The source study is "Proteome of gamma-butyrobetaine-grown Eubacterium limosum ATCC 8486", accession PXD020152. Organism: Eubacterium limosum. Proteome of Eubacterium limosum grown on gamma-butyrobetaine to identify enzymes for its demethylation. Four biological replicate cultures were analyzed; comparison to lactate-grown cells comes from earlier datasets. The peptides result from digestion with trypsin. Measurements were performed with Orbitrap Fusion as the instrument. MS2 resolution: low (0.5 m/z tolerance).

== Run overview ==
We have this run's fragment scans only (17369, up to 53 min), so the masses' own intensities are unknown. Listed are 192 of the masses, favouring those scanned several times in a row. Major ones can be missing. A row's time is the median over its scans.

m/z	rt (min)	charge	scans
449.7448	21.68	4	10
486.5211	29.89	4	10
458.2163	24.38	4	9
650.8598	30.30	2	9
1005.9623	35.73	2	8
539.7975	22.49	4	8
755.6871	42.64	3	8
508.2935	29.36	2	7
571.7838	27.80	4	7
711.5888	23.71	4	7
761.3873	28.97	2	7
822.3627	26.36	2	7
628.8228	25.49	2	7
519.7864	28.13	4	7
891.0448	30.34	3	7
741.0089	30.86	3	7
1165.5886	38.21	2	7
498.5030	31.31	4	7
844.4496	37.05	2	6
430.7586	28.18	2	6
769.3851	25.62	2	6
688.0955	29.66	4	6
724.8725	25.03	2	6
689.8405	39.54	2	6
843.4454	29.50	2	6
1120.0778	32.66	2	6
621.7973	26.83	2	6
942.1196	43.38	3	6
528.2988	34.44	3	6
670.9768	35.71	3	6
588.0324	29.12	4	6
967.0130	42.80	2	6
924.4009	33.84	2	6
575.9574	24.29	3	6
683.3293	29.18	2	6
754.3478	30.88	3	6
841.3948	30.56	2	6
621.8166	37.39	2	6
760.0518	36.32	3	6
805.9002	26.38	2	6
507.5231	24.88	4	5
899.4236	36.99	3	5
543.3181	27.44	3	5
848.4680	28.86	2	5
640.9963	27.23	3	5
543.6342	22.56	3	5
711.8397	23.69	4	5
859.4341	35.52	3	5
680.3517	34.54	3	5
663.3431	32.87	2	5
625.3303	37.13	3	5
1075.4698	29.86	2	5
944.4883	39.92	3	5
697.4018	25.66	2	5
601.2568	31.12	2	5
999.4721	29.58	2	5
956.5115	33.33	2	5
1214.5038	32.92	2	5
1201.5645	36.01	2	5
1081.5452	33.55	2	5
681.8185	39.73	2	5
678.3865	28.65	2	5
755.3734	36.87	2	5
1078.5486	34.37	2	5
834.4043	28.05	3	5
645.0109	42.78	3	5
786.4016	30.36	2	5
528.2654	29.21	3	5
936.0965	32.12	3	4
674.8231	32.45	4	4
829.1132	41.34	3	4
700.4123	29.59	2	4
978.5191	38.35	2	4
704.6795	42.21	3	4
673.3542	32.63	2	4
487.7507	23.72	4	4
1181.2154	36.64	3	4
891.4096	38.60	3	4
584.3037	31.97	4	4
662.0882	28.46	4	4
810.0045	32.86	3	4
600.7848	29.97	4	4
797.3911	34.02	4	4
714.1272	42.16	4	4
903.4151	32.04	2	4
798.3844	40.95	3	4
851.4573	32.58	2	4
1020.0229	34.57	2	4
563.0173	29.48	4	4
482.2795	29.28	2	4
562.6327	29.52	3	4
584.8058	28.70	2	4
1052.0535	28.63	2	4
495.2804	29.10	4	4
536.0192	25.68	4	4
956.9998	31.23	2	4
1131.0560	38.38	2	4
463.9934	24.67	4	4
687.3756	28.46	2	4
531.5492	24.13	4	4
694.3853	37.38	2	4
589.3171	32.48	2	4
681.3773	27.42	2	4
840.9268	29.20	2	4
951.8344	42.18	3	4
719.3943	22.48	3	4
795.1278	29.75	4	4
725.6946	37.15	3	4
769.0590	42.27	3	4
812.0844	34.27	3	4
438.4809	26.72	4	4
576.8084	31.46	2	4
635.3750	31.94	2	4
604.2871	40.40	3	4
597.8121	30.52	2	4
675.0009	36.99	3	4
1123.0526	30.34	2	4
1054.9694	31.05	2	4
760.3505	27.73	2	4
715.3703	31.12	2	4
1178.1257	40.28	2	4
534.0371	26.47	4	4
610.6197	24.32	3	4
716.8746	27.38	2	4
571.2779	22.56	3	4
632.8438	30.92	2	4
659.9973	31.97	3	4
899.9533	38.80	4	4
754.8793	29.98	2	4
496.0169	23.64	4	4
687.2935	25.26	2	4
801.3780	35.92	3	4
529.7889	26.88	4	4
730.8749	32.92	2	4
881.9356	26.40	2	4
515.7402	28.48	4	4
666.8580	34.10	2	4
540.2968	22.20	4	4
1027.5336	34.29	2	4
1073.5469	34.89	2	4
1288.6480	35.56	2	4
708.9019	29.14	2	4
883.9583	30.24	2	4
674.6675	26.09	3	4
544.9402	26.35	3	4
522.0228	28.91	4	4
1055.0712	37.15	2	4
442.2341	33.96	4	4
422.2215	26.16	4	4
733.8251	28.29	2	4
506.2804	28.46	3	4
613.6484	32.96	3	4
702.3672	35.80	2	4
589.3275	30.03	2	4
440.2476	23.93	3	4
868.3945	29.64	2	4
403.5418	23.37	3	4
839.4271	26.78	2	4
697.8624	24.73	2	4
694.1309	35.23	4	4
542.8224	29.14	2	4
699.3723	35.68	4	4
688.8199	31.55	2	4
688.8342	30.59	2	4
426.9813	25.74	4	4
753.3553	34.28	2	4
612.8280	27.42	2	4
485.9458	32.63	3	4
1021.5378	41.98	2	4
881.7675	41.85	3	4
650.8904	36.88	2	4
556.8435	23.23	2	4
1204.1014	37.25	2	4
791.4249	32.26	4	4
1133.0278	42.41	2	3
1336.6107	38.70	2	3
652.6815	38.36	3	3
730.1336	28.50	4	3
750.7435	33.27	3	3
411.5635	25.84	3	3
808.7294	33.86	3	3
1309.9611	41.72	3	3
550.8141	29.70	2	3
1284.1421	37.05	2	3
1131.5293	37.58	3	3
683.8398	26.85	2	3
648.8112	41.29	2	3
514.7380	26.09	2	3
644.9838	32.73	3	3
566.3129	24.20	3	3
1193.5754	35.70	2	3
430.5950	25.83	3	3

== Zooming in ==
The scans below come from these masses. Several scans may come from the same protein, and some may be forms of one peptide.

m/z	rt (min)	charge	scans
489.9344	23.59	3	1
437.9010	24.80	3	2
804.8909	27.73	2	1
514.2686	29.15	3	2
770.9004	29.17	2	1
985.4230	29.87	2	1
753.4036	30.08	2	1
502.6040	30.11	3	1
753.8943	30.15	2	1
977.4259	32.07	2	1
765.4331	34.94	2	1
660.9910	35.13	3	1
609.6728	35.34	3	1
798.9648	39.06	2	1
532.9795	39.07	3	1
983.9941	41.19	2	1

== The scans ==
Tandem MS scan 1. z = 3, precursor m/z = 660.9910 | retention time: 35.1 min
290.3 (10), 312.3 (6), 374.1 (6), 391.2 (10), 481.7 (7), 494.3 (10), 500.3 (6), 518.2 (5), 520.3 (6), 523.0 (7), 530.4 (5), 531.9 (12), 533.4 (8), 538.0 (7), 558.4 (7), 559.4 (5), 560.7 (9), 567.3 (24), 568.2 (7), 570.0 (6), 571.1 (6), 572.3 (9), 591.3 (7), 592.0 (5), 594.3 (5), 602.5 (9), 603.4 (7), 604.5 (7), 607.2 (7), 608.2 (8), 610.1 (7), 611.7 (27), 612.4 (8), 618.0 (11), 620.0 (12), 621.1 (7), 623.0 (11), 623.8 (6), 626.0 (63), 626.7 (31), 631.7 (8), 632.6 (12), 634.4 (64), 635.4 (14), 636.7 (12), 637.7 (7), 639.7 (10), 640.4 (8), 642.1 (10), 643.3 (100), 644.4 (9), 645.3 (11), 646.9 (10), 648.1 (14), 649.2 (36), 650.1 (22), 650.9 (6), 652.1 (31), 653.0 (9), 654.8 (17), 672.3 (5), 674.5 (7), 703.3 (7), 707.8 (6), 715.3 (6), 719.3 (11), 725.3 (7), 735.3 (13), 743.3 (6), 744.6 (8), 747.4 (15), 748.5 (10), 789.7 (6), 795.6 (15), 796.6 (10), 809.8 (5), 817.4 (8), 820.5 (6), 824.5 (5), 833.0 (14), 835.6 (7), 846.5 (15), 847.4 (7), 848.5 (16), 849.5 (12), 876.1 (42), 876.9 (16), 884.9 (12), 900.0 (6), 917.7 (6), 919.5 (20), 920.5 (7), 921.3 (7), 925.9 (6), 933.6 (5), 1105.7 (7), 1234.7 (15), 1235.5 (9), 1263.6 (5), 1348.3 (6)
Peak identities:
mz,ion
312.3,b3
391.2,y3
494.3,y8-H2O++
531.9,y9++
567.3,y10++
572.3,b5
618.0,b11++
634.4,y5
635.4,y5 isotope
674.5,b12++
735.3,b6
747.4,y6
748.5,y6 isotope
820.5,a7
835.6,y14++
846.5,b15++
848.5,b7
876.1,y15-H2O++
884.9,y15++
919.5,b8
920.5,b8 isotope
1105.7,b10
1234.7,b11
1235.5,b11 isotope
Putative peptide: VLVMEYIAGEEIDQTDR
Reliability: 0.99

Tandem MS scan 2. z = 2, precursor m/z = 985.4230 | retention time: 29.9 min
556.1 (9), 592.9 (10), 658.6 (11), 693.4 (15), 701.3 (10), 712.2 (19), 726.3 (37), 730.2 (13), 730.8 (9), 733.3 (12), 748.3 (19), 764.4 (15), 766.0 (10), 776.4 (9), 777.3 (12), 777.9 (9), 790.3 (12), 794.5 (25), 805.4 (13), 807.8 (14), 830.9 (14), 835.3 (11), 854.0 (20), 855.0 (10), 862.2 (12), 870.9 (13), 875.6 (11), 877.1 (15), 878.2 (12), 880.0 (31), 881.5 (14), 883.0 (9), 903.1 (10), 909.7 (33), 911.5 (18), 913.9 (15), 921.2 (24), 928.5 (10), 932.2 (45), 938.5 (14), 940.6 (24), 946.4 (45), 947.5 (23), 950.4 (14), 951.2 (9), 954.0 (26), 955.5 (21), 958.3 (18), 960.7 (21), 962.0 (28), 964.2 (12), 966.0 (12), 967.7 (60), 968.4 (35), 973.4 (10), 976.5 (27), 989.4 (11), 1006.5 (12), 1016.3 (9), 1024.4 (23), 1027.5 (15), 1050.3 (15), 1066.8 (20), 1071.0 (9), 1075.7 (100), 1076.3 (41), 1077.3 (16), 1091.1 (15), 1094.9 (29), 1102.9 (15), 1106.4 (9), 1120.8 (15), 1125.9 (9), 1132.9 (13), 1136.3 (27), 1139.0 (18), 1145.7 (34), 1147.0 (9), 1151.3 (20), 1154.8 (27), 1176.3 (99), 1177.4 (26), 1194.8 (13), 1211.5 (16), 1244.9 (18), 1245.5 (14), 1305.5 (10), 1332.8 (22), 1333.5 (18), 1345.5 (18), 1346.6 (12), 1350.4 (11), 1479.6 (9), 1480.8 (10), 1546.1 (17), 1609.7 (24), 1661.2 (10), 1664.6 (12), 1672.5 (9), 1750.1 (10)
Peak identities:
mz,ion
726.3,y6
776.4,b7-H2O
794.5,b7
946.4,y8
947.5,y8 isotope
976.5,precursor-H2O++
1006.5,b9-H2O
1024.4,b9
1075.7,y9
1176.3,y10
1177.4,y10 isotope
1332.8,y12
1345.5,b12
1346.6,b12 isotope
1479.6,y13
Putative peptide: DFVEM[+15.9949]GVTEGYTEADYK
Reliability: 0.99

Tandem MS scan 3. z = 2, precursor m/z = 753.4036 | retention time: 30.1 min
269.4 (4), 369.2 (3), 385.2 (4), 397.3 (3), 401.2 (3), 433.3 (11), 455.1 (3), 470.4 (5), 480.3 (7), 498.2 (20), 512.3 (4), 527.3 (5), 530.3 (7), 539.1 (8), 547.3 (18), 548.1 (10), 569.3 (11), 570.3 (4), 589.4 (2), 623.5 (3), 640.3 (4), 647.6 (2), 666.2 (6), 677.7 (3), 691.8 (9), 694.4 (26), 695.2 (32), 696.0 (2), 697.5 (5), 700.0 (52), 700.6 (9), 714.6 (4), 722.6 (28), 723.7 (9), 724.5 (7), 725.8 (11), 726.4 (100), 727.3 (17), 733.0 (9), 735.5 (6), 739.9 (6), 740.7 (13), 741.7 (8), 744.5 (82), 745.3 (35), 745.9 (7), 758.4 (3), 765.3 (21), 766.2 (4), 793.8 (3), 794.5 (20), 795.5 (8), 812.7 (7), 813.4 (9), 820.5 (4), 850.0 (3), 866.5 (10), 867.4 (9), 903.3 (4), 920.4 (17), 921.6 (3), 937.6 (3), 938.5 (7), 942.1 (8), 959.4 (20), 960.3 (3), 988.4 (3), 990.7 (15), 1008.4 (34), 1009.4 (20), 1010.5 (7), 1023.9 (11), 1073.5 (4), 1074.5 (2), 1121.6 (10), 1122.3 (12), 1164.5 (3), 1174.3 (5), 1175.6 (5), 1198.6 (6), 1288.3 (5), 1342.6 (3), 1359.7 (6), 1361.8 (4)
Peak identities:
mz,ion
385.2,b4
433.3,y4
480.3,b5-H2O
498.2,b5
530.3,y5-NH3
547.3,y5
569.3,b6
570.3,b6 isotope
640.3,b7
694.4,y6
744.5,precursor-H2O++
765.3,y7
766.2,y7 isotope
794.5,b9-H2O
795.5,b9-H2O isotope
866.5,y8
920.4,y9-NH3
937.6,y9
959.4,b10
960.3,b10 isotope
1008.4,y10
1009.4,y10 isotope
1073.5,b11
1074.5,b11 isotope
1121.6,y11
1342.6,b14-NH3
1359.7,b14
Putative peptide: EAALIAATAFNTNAK
Reliability: 0.99

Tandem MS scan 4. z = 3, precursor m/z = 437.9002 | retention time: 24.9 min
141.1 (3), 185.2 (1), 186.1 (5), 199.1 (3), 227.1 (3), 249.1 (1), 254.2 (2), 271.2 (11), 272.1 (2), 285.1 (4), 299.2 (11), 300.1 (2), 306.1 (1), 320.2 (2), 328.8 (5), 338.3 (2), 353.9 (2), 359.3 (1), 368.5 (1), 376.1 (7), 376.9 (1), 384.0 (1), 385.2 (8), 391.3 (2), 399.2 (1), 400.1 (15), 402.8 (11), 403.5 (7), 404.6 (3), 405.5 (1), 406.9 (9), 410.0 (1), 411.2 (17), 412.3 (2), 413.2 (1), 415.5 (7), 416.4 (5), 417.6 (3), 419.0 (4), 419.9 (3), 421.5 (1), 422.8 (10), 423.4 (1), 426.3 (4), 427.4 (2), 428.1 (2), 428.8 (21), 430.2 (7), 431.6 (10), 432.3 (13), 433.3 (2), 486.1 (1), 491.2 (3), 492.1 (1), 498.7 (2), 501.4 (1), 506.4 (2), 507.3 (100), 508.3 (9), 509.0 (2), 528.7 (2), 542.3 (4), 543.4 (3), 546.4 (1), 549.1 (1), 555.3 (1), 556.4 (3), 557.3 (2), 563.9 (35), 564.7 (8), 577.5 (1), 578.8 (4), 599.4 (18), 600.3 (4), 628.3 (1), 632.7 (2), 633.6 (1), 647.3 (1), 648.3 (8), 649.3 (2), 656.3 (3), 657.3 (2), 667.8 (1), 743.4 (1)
Peak identities:
mz,ion
186.1,b3
271.2,a4
299.2,b4
385.2,y6++
400.1,y10+++
430.2,b5
432.3,y3
433.3,y3 isotope
507.3,y8++
563.9,y9++
599.4,y10++
Putative peptide: GGAIMIISHQER
Reliability: 0.99

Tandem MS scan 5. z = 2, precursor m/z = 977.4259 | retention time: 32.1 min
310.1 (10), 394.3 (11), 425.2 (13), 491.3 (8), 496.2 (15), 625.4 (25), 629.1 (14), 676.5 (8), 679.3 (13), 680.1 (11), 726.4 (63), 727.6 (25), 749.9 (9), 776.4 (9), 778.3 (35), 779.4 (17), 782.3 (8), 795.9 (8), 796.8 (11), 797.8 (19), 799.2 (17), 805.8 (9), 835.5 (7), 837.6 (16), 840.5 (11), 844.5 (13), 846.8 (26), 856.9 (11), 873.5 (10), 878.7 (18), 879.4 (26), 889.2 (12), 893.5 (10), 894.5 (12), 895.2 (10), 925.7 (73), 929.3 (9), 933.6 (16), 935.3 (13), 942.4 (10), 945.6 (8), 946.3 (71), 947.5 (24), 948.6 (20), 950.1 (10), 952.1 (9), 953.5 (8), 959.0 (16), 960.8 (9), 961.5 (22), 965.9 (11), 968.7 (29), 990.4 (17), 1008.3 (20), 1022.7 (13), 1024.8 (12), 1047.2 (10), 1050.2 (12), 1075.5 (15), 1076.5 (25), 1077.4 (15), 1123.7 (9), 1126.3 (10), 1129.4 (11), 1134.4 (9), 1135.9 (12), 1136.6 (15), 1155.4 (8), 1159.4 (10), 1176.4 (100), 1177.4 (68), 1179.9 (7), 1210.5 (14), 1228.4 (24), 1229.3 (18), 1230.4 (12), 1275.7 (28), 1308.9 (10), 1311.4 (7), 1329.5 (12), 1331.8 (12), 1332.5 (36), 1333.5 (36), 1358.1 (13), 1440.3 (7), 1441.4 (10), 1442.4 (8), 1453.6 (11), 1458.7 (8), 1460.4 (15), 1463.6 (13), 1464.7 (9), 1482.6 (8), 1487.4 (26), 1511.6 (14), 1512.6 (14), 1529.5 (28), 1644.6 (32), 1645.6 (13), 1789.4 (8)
Compared with scan 2, this peptide measures about 15.99 Da lighter. The peaks in common include that scan's y6, y8, y9, y10 and y12. Moved by the same mass: scan 2's b7 to 778.3, b9 to 1008.3, b12 to 1329.5, y13 to 1463.6.
Peak identities:
mz,ion
310.1,y2
425.2,y3
491.3,b4
496.2,y4
679.3,b6
726.4,y6
778.3,b7
779.4,b7 isotope
796.8,y14++
879.4,b8
889.2,y7
929.3,y8-NH3
946.3,y8
947.5,y8 isotope
968.7,precursor-H2O++
990.4,b9-H2O
1008.3,b9
1075.5,y9
1159.4,y10-NH3
1176.4,y10
1177.4,y10 isotope
1210.5,b11-H2O
1228.4,b11
1229.3,b11 isotope
1311.4,b12-H2O
1329.5,b12
1332.5,y12
1333.5,y12 isotope
1458.7,b13
1463.6,y13
1464.7,y13 isotope
1511.6,b14-H2O
1512.6,b14-H2O isotope
1529.5,b14
1644.6,b15
1645.6,b15 isotope
Putative peptide: DFVEMGVTEGYTEADYK
Reliability: 0.99

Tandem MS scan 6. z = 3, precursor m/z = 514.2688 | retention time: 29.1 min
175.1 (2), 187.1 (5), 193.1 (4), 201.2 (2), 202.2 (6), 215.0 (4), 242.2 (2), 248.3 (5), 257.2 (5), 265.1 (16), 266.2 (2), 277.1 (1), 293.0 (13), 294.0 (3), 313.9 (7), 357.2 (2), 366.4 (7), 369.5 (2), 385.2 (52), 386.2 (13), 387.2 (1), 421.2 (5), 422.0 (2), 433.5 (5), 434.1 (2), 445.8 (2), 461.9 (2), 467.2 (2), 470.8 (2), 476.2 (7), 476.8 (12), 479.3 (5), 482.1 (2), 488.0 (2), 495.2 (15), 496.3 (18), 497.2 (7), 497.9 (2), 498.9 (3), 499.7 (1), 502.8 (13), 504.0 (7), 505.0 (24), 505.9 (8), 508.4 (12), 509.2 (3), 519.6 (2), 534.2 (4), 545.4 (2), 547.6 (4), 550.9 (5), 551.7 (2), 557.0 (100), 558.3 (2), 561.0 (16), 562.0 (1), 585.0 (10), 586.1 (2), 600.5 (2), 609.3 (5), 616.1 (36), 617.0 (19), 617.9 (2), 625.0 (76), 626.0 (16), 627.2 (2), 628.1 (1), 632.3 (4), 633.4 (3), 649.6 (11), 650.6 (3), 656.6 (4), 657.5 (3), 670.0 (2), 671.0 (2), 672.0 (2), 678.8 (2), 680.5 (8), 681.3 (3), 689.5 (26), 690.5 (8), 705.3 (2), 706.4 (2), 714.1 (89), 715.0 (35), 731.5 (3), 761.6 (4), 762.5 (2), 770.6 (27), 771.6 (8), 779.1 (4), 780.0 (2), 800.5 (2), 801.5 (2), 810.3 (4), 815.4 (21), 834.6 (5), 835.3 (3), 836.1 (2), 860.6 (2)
Peak identities:
mz,ion
265.1,a2
293.0,b2
366.4,y6++
421.2,b3
422.0,b3 isotope
495.2,y8-H2O++
508.4,precursor-H2O+++
534.2,b4
561.0,y9++
625.0,y10++
632.3,y5
731.5,y6
810.3,b6
Putative peptide: YEQIFEVEDLKK
Reliability: 0.99

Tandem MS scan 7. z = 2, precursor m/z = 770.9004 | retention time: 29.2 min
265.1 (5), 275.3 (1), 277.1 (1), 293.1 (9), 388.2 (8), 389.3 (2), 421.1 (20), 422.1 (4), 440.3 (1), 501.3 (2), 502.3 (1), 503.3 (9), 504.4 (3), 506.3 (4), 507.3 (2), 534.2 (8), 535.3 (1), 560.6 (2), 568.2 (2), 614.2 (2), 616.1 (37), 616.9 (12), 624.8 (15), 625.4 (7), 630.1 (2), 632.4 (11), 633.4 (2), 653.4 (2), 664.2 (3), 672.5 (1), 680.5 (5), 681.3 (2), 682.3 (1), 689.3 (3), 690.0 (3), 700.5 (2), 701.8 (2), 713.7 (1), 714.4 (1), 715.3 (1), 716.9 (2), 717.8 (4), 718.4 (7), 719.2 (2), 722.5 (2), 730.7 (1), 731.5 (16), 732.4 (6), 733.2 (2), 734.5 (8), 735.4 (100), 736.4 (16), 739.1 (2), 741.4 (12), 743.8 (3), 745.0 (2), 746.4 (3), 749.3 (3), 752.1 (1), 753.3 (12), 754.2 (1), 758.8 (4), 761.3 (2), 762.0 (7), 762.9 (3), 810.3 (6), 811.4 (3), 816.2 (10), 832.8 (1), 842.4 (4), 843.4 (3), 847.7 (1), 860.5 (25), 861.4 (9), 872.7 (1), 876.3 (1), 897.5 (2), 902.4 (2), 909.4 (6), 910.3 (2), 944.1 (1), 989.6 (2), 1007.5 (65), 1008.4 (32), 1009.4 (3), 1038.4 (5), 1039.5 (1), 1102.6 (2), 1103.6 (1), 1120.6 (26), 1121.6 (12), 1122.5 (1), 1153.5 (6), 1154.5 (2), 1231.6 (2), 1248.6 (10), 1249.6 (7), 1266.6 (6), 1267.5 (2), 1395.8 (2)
Same neutral mass as scan 6, at another charge and at about the same time. The peaks in common include that scan's b2, b3, b4, b6, y5, y6 and y10++.
Peak identities:
mz,ion
265.1,a2
293.1,b2
388.2,y3
389.3,y3 isotope
421.1,b3
422.1,b3 isotope
503.3,y4
506.3,a4
534.2,b4
535.3,b4 isotope
616.1,y10-H2O++
624.8,y10++
632.4,y5
633.4,y5 isotope
653.4,a5
664.2,b5-NH3
731.5,y6
732.4,y6 isotope
762.0,precursor-H2O++
810.3,b6
811.4,b6 isotope
842.4,y7-H2O
860.5,y7
861.4,y7 isotope
909.4,b7
910.3,b7 isotope
989.6,y8-H2O
1007.5,y8
1008.4,y8 isotope
1038.4,b8
1039.5,b8 isotope
1120.6,y9
1121.6,y9 isotope
1153.5,b9
1154.5,b9 isotope
1231.6,y10-NH3
1248.6,y10
1266.6,b10
1267.5,b10 isotope
Putative peptide: YEQIFEVEDLKK
Reliability: 0.99

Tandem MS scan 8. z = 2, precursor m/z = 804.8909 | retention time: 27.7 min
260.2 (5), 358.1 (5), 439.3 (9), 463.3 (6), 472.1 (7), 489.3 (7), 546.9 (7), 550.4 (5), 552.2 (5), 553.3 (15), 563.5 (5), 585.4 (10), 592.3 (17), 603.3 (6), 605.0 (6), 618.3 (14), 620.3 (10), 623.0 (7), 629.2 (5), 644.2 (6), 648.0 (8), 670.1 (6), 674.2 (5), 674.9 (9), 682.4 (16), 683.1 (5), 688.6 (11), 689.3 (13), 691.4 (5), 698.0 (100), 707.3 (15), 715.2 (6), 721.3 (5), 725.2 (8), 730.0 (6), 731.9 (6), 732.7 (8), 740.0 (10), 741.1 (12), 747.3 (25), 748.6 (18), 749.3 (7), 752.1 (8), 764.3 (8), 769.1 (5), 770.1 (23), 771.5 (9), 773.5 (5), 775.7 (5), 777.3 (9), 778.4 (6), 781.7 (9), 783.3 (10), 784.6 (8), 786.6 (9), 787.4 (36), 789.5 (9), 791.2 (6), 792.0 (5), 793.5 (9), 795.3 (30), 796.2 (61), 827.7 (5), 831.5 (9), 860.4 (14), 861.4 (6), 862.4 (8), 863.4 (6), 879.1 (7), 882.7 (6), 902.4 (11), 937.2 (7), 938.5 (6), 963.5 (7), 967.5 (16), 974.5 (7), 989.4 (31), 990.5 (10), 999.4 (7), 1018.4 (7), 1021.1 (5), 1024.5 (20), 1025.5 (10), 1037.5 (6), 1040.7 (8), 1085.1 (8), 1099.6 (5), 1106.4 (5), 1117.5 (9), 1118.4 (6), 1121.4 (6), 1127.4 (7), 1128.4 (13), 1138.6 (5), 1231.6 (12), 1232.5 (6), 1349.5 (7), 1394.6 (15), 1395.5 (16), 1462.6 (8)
Peak identities:
mz,ion
260.2,y2
489.3,y4
592.3,a5
603.3,b5-NH3
618.3,y5
620.3,b5
698.0,y11++
721.3,a6
747.3,y6
749.3,b6
796.2,precursor-H2O++
860.4,y7
861.4,y7 isotope
862.4,b7
963.5,a8
989.4,y8
990.5,y8 isotope
1099.6,y9-H2O
1117.5,y9
1118.4,y9 isotope
1231.6,y10
1232.5,y10 isotope
1349.5,b11
1394.6,y11
1395.5,y11 isotope
1462.6,b12
Putative peptide: TLYNQELEEDNLK
Reliability: 0.99

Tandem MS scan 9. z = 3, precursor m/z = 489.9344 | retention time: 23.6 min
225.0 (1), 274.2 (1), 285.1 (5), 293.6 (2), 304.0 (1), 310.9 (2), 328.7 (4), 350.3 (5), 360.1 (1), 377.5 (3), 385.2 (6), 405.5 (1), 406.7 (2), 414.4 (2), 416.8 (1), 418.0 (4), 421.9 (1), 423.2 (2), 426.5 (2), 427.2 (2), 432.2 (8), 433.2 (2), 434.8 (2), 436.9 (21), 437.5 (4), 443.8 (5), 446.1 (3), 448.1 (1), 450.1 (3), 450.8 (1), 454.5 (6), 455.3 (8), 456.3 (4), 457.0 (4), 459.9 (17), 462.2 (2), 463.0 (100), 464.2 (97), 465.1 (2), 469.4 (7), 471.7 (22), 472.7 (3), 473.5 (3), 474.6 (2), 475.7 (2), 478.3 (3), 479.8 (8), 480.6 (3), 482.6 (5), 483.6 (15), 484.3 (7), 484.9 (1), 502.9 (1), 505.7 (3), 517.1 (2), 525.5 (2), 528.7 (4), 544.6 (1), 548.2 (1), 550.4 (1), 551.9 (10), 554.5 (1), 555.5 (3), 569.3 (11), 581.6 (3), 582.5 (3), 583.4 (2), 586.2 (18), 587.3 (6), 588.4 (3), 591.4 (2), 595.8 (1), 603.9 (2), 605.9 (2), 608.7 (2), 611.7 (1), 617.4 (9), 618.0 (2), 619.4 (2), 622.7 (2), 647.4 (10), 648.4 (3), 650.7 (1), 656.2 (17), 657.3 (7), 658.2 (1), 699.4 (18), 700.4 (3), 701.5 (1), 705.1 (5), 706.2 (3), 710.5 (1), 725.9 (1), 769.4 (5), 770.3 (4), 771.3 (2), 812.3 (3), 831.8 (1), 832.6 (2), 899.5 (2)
Against scan 4, the neutral mass is about 156.10 Da heavier. The peaks in common include scan 4's y3 and y6++. Shifted by that mass: scan 4's b4 to 455.3 (b5 here), b5 to 586.2 (b6 here).
Peak identities:
mz,ion
385.2,y6++
406.7,b8++
432.2,y3
433.2,y3 isotope
455.3,b5
569.3,y4
586.2,b6
587.3,b6 isotope
647.4,b12++ or y12-H2O++
656.2,y5
657.3,y5 isotope
699.4,b7
700.4,b7 isotope
769.4,y6
Putative peptide: RGGAIMIISHQER
Reliability: 0.99

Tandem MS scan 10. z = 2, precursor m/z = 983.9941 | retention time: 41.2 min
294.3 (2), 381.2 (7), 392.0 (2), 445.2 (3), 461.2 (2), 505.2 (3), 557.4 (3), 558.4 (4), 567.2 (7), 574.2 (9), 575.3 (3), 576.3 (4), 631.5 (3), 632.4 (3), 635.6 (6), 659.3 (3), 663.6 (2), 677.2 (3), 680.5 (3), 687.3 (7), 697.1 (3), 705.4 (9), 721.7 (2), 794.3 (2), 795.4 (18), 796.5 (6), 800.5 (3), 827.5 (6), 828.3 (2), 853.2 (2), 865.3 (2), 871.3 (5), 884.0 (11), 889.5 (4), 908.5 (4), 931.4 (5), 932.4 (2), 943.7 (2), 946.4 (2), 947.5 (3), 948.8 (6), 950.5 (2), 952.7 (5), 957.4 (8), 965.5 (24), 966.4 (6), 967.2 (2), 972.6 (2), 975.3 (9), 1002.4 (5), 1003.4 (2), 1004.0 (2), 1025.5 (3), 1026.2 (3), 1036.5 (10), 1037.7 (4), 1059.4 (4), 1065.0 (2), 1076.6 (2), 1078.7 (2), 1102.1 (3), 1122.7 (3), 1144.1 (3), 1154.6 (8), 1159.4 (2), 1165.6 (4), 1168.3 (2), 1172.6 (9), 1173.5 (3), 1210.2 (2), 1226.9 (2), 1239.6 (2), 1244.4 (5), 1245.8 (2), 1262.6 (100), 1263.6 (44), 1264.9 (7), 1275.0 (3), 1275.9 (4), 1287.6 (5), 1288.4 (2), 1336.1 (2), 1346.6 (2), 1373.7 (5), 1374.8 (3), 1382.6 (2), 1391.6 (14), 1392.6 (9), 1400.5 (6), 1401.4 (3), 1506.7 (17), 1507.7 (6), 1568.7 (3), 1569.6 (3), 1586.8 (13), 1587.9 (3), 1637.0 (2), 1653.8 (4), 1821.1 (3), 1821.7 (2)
Peak identities:
mz,ion
381.2,y3
461.2,b4
558.4,b5-H2O
567.2,y4
574.2,y10-H2O++
576.3,b5
680.5,y5
705.4,b6
795.4,y6
796.5,y6 isotope
827.5,y14++
884.0,y15++
908.5,y7
931.4,b8
932.4,b8 isotope
947.5,y8-H2O
965.5,y8
966.4,y8 isotope
975.3,precursor-H2O++
1002.4,b9
1003.4,b9 isotope
1036.5,y9
1154.6,b11-H2O
1165.6,y10
1172.6,b11
1173.5,b11 isotope
1262.6,y11
1263.6,y11 isotope
1287.6,b12
1288.4,b12 isotope
1373.7,y12-H2O
1374.8,y12-H2O isotope
1391.6,y12
1392.6,y12 isotope
1506.7,y13
1507.7,y13 isotope
1568.7,b14-H2O
1569.6,b14-H2O isotope
1586.8,b14
1587.9,b14 isotope
1653.8,y14
Putative peptide: LSIFDEPEAGIDLWSFK
Reliability: 0.99

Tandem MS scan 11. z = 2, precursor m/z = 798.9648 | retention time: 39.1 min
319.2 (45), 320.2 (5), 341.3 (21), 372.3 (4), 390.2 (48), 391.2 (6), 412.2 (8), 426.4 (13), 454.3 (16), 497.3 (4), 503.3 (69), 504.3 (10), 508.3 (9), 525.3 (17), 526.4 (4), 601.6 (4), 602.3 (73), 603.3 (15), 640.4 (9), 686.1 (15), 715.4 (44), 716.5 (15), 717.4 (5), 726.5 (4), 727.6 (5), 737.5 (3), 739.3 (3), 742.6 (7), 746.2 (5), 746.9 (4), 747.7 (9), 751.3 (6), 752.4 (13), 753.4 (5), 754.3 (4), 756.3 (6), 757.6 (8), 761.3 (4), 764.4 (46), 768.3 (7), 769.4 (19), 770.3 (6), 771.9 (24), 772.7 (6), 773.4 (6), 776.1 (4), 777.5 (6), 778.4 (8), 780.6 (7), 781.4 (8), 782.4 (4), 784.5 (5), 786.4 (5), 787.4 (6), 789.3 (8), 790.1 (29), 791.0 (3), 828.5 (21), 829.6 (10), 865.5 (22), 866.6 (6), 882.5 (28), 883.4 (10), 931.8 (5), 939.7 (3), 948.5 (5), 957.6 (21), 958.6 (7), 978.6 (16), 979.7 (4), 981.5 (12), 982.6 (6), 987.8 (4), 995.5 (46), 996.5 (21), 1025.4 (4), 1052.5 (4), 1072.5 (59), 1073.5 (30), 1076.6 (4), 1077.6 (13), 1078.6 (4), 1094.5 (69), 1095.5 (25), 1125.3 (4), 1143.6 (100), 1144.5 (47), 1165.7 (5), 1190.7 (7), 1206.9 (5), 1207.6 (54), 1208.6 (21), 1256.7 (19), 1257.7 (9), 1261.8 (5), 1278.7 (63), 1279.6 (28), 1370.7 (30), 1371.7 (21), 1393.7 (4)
Peak identities:
mz,ion
319.2,y3
341.3,b3
372.3,y4-H2O
390.2,y4
391.2,y4 isotope
454.3,b4
497.3,a5
503.3,y5
504.3,y5 isotope
508.3,b5-NH3
525.3,b5
526.4,b5 isotope
602.3,y6
603.3,y6 isotope
640.4,b6
686.1,y13++
715.4,y7
716.5,y7 isotope
751.3,b7-H2O
752.4,b7-NH3
753.4,b7-NH3 isotope
769.4,b7
770.3,b7 isotope
790.1,precursor-H2O++
828.5,y8
829.6,y8 isotope
865.5,b8-NH3
866.6,b8-NH3 isotope
882.5,b8
883.4,b8 isotope
957.6,y9
958.6,y9 isotope
978.6,b9-NH3
979.7,b9-NH3 isotope
995.5,b9
996.5,b9 isotope
1072.5,y10
1073.5,y10 isotope
1076.6,b10-H2O
1077.6,b10-NH3
1078.6,b10-NH3 isotope
1094.5,b10
1095.5,b10 isotope
1143.6,y11
1144.5,y11 isotope
1190.7,b11-NH3
1207.6,b11
1208.6,b11 isotope
1256.7,y12
1257.7,y12 isotope
1261.8,b12-NH3
1278.7,b12
1279.6,b12 isotope
1370.7,y13
1371.7,y13 isotope
1393.7,b13
Putative peptide: ILNIADEIIVLAN[+0.9840]GK
Reliability: 0.95

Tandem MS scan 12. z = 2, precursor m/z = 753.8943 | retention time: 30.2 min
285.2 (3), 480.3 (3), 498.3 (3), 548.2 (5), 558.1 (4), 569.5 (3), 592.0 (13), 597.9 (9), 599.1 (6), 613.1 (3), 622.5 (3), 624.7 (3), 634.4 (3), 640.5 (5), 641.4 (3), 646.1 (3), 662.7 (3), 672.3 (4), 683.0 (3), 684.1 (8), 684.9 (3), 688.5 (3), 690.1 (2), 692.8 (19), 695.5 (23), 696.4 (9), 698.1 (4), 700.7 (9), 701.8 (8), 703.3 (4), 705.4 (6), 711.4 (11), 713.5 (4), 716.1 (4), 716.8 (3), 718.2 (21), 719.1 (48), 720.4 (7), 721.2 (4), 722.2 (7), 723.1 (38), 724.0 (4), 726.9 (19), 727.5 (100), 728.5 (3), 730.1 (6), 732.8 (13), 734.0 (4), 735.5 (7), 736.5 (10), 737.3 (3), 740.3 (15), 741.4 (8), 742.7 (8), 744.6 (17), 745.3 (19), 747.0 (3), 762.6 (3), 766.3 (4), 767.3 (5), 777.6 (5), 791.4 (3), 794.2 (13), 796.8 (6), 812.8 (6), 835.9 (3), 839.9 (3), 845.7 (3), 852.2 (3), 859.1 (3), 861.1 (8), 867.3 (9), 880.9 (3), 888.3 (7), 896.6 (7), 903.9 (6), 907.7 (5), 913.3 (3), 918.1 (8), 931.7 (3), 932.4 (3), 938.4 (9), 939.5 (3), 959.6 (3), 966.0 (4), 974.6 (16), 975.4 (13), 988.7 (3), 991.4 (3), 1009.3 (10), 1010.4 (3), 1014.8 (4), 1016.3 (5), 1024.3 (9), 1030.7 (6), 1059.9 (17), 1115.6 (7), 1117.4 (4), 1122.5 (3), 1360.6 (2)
Peak identities:
mz,ion
480.3,b5-H2O
498.3,b5
548.2,y5
695.5,y6
696.4,y6 isotope
766.3,y7
867.3,y8
938.4,y9
939.5,y9 isotope
991.4,y10-H2O
1009.3,y10
1010.4,y10 isotope
1122.5,y11
Putative peptide: EAALIAATAFNTN[+0.9840]AK
Reliability: 0.50
Alternative assignments: EAALIAATAFN[+0.9840]TNAK (confidence 0.40)
The peaks do not settle the modification site.

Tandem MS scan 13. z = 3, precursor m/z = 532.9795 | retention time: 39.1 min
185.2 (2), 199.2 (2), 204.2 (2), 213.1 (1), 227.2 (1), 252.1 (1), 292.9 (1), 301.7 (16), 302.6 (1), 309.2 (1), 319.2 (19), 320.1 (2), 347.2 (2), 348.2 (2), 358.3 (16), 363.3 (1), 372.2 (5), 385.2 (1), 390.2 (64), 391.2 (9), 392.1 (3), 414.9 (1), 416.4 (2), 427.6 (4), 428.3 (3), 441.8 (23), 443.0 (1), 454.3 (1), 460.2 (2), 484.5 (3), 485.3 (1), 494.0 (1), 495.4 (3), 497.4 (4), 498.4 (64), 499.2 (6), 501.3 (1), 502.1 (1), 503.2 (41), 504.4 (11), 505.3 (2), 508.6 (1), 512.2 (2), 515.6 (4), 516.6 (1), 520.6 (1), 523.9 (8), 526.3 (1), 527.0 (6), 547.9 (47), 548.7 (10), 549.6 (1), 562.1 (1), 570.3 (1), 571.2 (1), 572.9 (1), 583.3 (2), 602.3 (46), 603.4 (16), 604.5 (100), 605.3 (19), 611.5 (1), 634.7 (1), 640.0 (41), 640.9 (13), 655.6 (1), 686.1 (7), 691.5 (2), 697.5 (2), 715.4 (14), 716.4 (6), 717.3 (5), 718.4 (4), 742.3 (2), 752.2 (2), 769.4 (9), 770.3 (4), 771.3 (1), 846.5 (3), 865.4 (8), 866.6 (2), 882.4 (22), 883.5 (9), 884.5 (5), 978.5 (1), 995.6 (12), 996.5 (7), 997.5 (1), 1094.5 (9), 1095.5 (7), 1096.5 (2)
The same neutral mass as scan 11, at another charge and at about the same time. Recurring here: that scan's b9, b10, y3, y4, y5, y6, y7 and y13++.
Peak identities:
mz,ion
199.2,a2
301.7,y6++
319.2,y3
358.3,y7++
372.2,y4-H2O
390.2,y4
391.2,y4 isotope
441.8,b8++
498.4,b9++
503.2,y5
504.4,y5 isotope
547.9,b10++
602.3,y6
603.4,y6 isotope
604.5,b11++
640.0,b12++
686.1,y13++
697.5,b13++
715.4,y7
716.4,y7 isotope
769.4,b7
770.3,b7 isotope
882.4,b8
883.5,b8 isotope
995.6,b9
996.5,b9 isotope
1094.5,b10
1095.5,b10 isotope
Putative peptide: ILNIADEIIVLAN[+0.9840]GK
Reliability: 0.98

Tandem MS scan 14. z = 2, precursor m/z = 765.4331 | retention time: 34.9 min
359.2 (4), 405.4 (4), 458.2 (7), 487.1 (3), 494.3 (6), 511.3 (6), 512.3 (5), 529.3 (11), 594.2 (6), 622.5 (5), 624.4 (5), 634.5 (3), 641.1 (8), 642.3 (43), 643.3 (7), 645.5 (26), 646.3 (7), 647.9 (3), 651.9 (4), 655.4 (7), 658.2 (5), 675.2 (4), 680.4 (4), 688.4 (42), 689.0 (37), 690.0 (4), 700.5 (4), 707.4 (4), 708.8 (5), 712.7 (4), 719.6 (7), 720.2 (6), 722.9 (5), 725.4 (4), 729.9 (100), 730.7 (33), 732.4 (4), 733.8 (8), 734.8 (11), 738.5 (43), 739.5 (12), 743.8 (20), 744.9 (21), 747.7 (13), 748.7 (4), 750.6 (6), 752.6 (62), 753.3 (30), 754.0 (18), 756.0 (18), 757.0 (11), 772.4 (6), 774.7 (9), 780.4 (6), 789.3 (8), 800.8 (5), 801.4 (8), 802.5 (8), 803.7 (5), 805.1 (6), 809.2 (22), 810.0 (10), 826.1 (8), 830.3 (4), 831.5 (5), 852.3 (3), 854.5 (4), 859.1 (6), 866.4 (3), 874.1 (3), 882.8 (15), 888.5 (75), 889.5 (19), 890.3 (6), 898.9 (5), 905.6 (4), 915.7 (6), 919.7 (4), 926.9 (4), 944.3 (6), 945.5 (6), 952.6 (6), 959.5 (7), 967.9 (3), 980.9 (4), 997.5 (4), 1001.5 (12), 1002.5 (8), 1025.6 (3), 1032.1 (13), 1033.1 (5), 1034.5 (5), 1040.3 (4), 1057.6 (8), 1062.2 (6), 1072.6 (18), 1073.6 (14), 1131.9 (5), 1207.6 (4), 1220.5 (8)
Peak identities:
mz,ion
511.3,b6-H2O
529.3,b6
624.4,b7-H2O
642.3,b7
643.3,b7 isotope
888.5,y8
889.5,y8 isotope
1001.5,y9
1002.5,y9 isotope
1072.6,y10 or b11
Putative peptide: GIDTAAIPADFVIVK
Reliability: 0.98

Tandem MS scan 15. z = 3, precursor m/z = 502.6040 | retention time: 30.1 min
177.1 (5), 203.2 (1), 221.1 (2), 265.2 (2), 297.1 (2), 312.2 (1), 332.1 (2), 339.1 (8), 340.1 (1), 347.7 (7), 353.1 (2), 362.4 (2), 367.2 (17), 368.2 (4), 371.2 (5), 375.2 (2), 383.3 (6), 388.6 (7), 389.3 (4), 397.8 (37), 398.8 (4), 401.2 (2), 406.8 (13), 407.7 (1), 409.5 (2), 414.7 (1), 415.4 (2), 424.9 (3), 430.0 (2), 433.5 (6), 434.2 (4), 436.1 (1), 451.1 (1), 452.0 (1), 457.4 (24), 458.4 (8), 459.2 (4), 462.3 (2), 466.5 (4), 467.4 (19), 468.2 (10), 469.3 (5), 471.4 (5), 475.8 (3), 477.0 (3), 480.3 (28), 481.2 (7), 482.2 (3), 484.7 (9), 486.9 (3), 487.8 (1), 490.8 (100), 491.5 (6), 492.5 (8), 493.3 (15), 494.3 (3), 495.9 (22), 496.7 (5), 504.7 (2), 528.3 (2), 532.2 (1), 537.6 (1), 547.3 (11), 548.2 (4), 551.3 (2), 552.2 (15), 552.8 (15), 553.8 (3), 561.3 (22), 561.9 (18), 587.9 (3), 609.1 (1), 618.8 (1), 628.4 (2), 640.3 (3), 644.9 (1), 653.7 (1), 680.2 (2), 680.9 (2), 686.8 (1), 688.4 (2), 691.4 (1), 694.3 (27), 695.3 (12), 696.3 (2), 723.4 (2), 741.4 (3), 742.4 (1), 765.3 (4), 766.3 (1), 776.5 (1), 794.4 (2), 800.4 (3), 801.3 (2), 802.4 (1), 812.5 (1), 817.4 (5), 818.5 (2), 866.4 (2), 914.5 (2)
Same neutral mass as scan 3, at another charge and at about the same time. Shared peaks include that scan's b7, y5, y6, y7 and y8.
Peak identities:
mz,ion
367.2,b4-H2O
368.2,b4-H2O isotope
383.3,y7++
397.8,b9-H2O++
406.8,b9++
480.3,b10++ or b5-H2O
495.9,y10-H2O++
547.3,y5
548.2,y5 isotope
561.3,y11++
640.3,b7
694.3,y6
695.3,y6 isotope
741.4,b8
742.4,b8 isotope
765.3,y7
766.3,y7 isotope
866.4,y8
Putative peptide: EAALIAATAFNTNAK
Reliability: 0.99

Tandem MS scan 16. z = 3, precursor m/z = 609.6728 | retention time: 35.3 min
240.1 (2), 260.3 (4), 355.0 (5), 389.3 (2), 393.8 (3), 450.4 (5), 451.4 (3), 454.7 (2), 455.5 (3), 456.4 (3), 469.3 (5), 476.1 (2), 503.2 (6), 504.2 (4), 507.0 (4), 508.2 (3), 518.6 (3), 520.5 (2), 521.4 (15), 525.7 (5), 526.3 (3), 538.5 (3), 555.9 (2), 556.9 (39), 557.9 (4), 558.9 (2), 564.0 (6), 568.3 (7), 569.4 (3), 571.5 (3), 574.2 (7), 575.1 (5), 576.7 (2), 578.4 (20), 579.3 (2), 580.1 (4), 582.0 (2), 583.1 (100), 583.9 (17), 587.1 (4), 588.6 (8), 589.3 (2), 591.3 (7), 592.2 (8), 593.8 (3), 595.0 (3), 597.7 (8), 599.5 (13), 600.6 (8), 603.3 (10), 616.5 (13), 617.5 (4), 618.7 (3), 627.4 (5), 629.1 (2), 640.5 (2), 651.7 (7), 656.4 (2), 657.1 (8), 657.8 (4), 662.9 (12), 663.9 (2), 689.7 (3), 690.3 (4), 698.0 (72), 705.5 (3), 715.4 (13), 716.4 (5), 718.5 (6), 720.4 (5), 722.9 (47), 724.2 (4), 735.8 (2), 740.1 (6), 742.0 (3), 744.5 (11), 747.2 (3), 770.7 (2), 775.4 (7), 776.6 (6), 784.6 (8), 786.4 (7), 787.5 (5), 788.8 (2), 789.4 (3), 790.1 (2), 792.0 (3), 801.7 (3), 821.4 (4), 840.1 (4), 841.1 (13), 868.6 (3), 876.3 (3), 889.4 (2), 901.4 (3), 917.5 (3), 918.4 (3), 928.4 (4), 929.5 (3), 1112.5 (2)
Peak identities:
mz,ion
260.3,y2
389.3,y3
503.2,y4
521.4,b9++
556.9,b10++
599.5,y5-NH3 or a5
616.5,y5
617.5,y5 isotope
627.4,b5
662.9,b12++
715.4,y6
716.4,y6 isotope
786.4,y7
841.1,b15++
928.4,b8
929.5,b8 isotope
1112.5,b10
Putative peptide: YLVHNSDVLAVINELK
Reliability: 0.98

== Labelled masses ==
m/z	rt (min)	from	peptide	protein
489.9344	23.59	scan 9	RGGAIMIISHQER	ABC transporter ATP-binding protein (A0AAC9QR59)
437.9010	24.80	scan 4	GGAIMIISHQER	ABC transporter ATP-binding protein (A0AAC9QR59)
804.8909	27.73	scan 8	TLYNQELEEDNLK	DUF881 domain-containing protein (A0ABT5UQX1)
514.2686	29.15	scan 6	YEQIFEVEDLKK	CRISPR-associated protein (A0AAC9QSA5)
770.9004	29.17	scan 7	YEQIFEVEDLKK	CRISPR-associated protein (A0AAC9QSA5)
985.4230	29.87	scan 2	DFVEM[+15.9949]GVTEGYTEADYK	CRISPR-associated protein (A0AAC9QSA5)
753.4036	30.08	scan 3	EAALIAATAFNTNAK	CRISPR-associated protein (A0AAC9QSA5)
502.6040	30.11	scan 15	EAALIAATAFNTNAK	CRISPR-associated protein (A0AAC9QSA5)
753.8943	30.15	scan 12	EAALIAATAFNTN[+0.9840]AK (site uncertain)	CRISPR-associated protein (A0AAC9QSA5)
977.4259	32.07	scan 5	DFVEMGVTEGYTEADYK	CRISPR-associated protein (A0AAC9QSA5)
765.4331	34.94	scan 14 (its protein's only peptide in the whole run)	GIDTAAIPADFVIVK	Peptidoglycan binding-like domain-containing protein (A0AAC9QUT2) (rests on one peptide)
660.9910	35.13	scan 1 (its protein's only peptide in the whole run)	VLVMEYIAGEEIDQTDR	ABC transporter (A0AAC9QRI6) (rests on one peptide)
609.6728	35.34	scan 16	YLVHNSDVLAVINELK	DUF881 domain-containing protein (A0ABT5UQX1)
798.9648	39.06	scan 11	ILNIADEIIVLAN[+0.9840]GK	ABC transporter ATP-binding protein (A0AAC9QR59)
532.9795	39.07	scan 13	ILNIADEIIVLAN[+0.9840]GK	ABC transporter ATP-binding protein (A0AAC9QR59)
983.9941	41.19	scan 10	LSIFDEPEAGIDLWSFK	ABC transporter ATP-binding protein (A0AAC9QR59)

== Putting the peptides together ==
- Scans 2, 3, 5, 6, 7, 12 and 15: 3 peptides of CRISPR-associated protein (B2M23_03890, A0AAC9QSA5). These scans cover residues 83-94, 191-207 and 211-225 of its 311 residues.
- Scans 4, 9, 10, 11 and 13: 4 peptides of ABC transporter ATP-binding protein (B2M23_00710, A0AAC9QR59). These scans cover residues 155-171 and 184-211 of its 240 residues.
- Scans 8 and 16: 2 peptides of DUF881 domain-containing protein (PTZ04_06635, A0ABT5UQX1). These scans cover residues 47-59 and 141-156 of its 242 residues.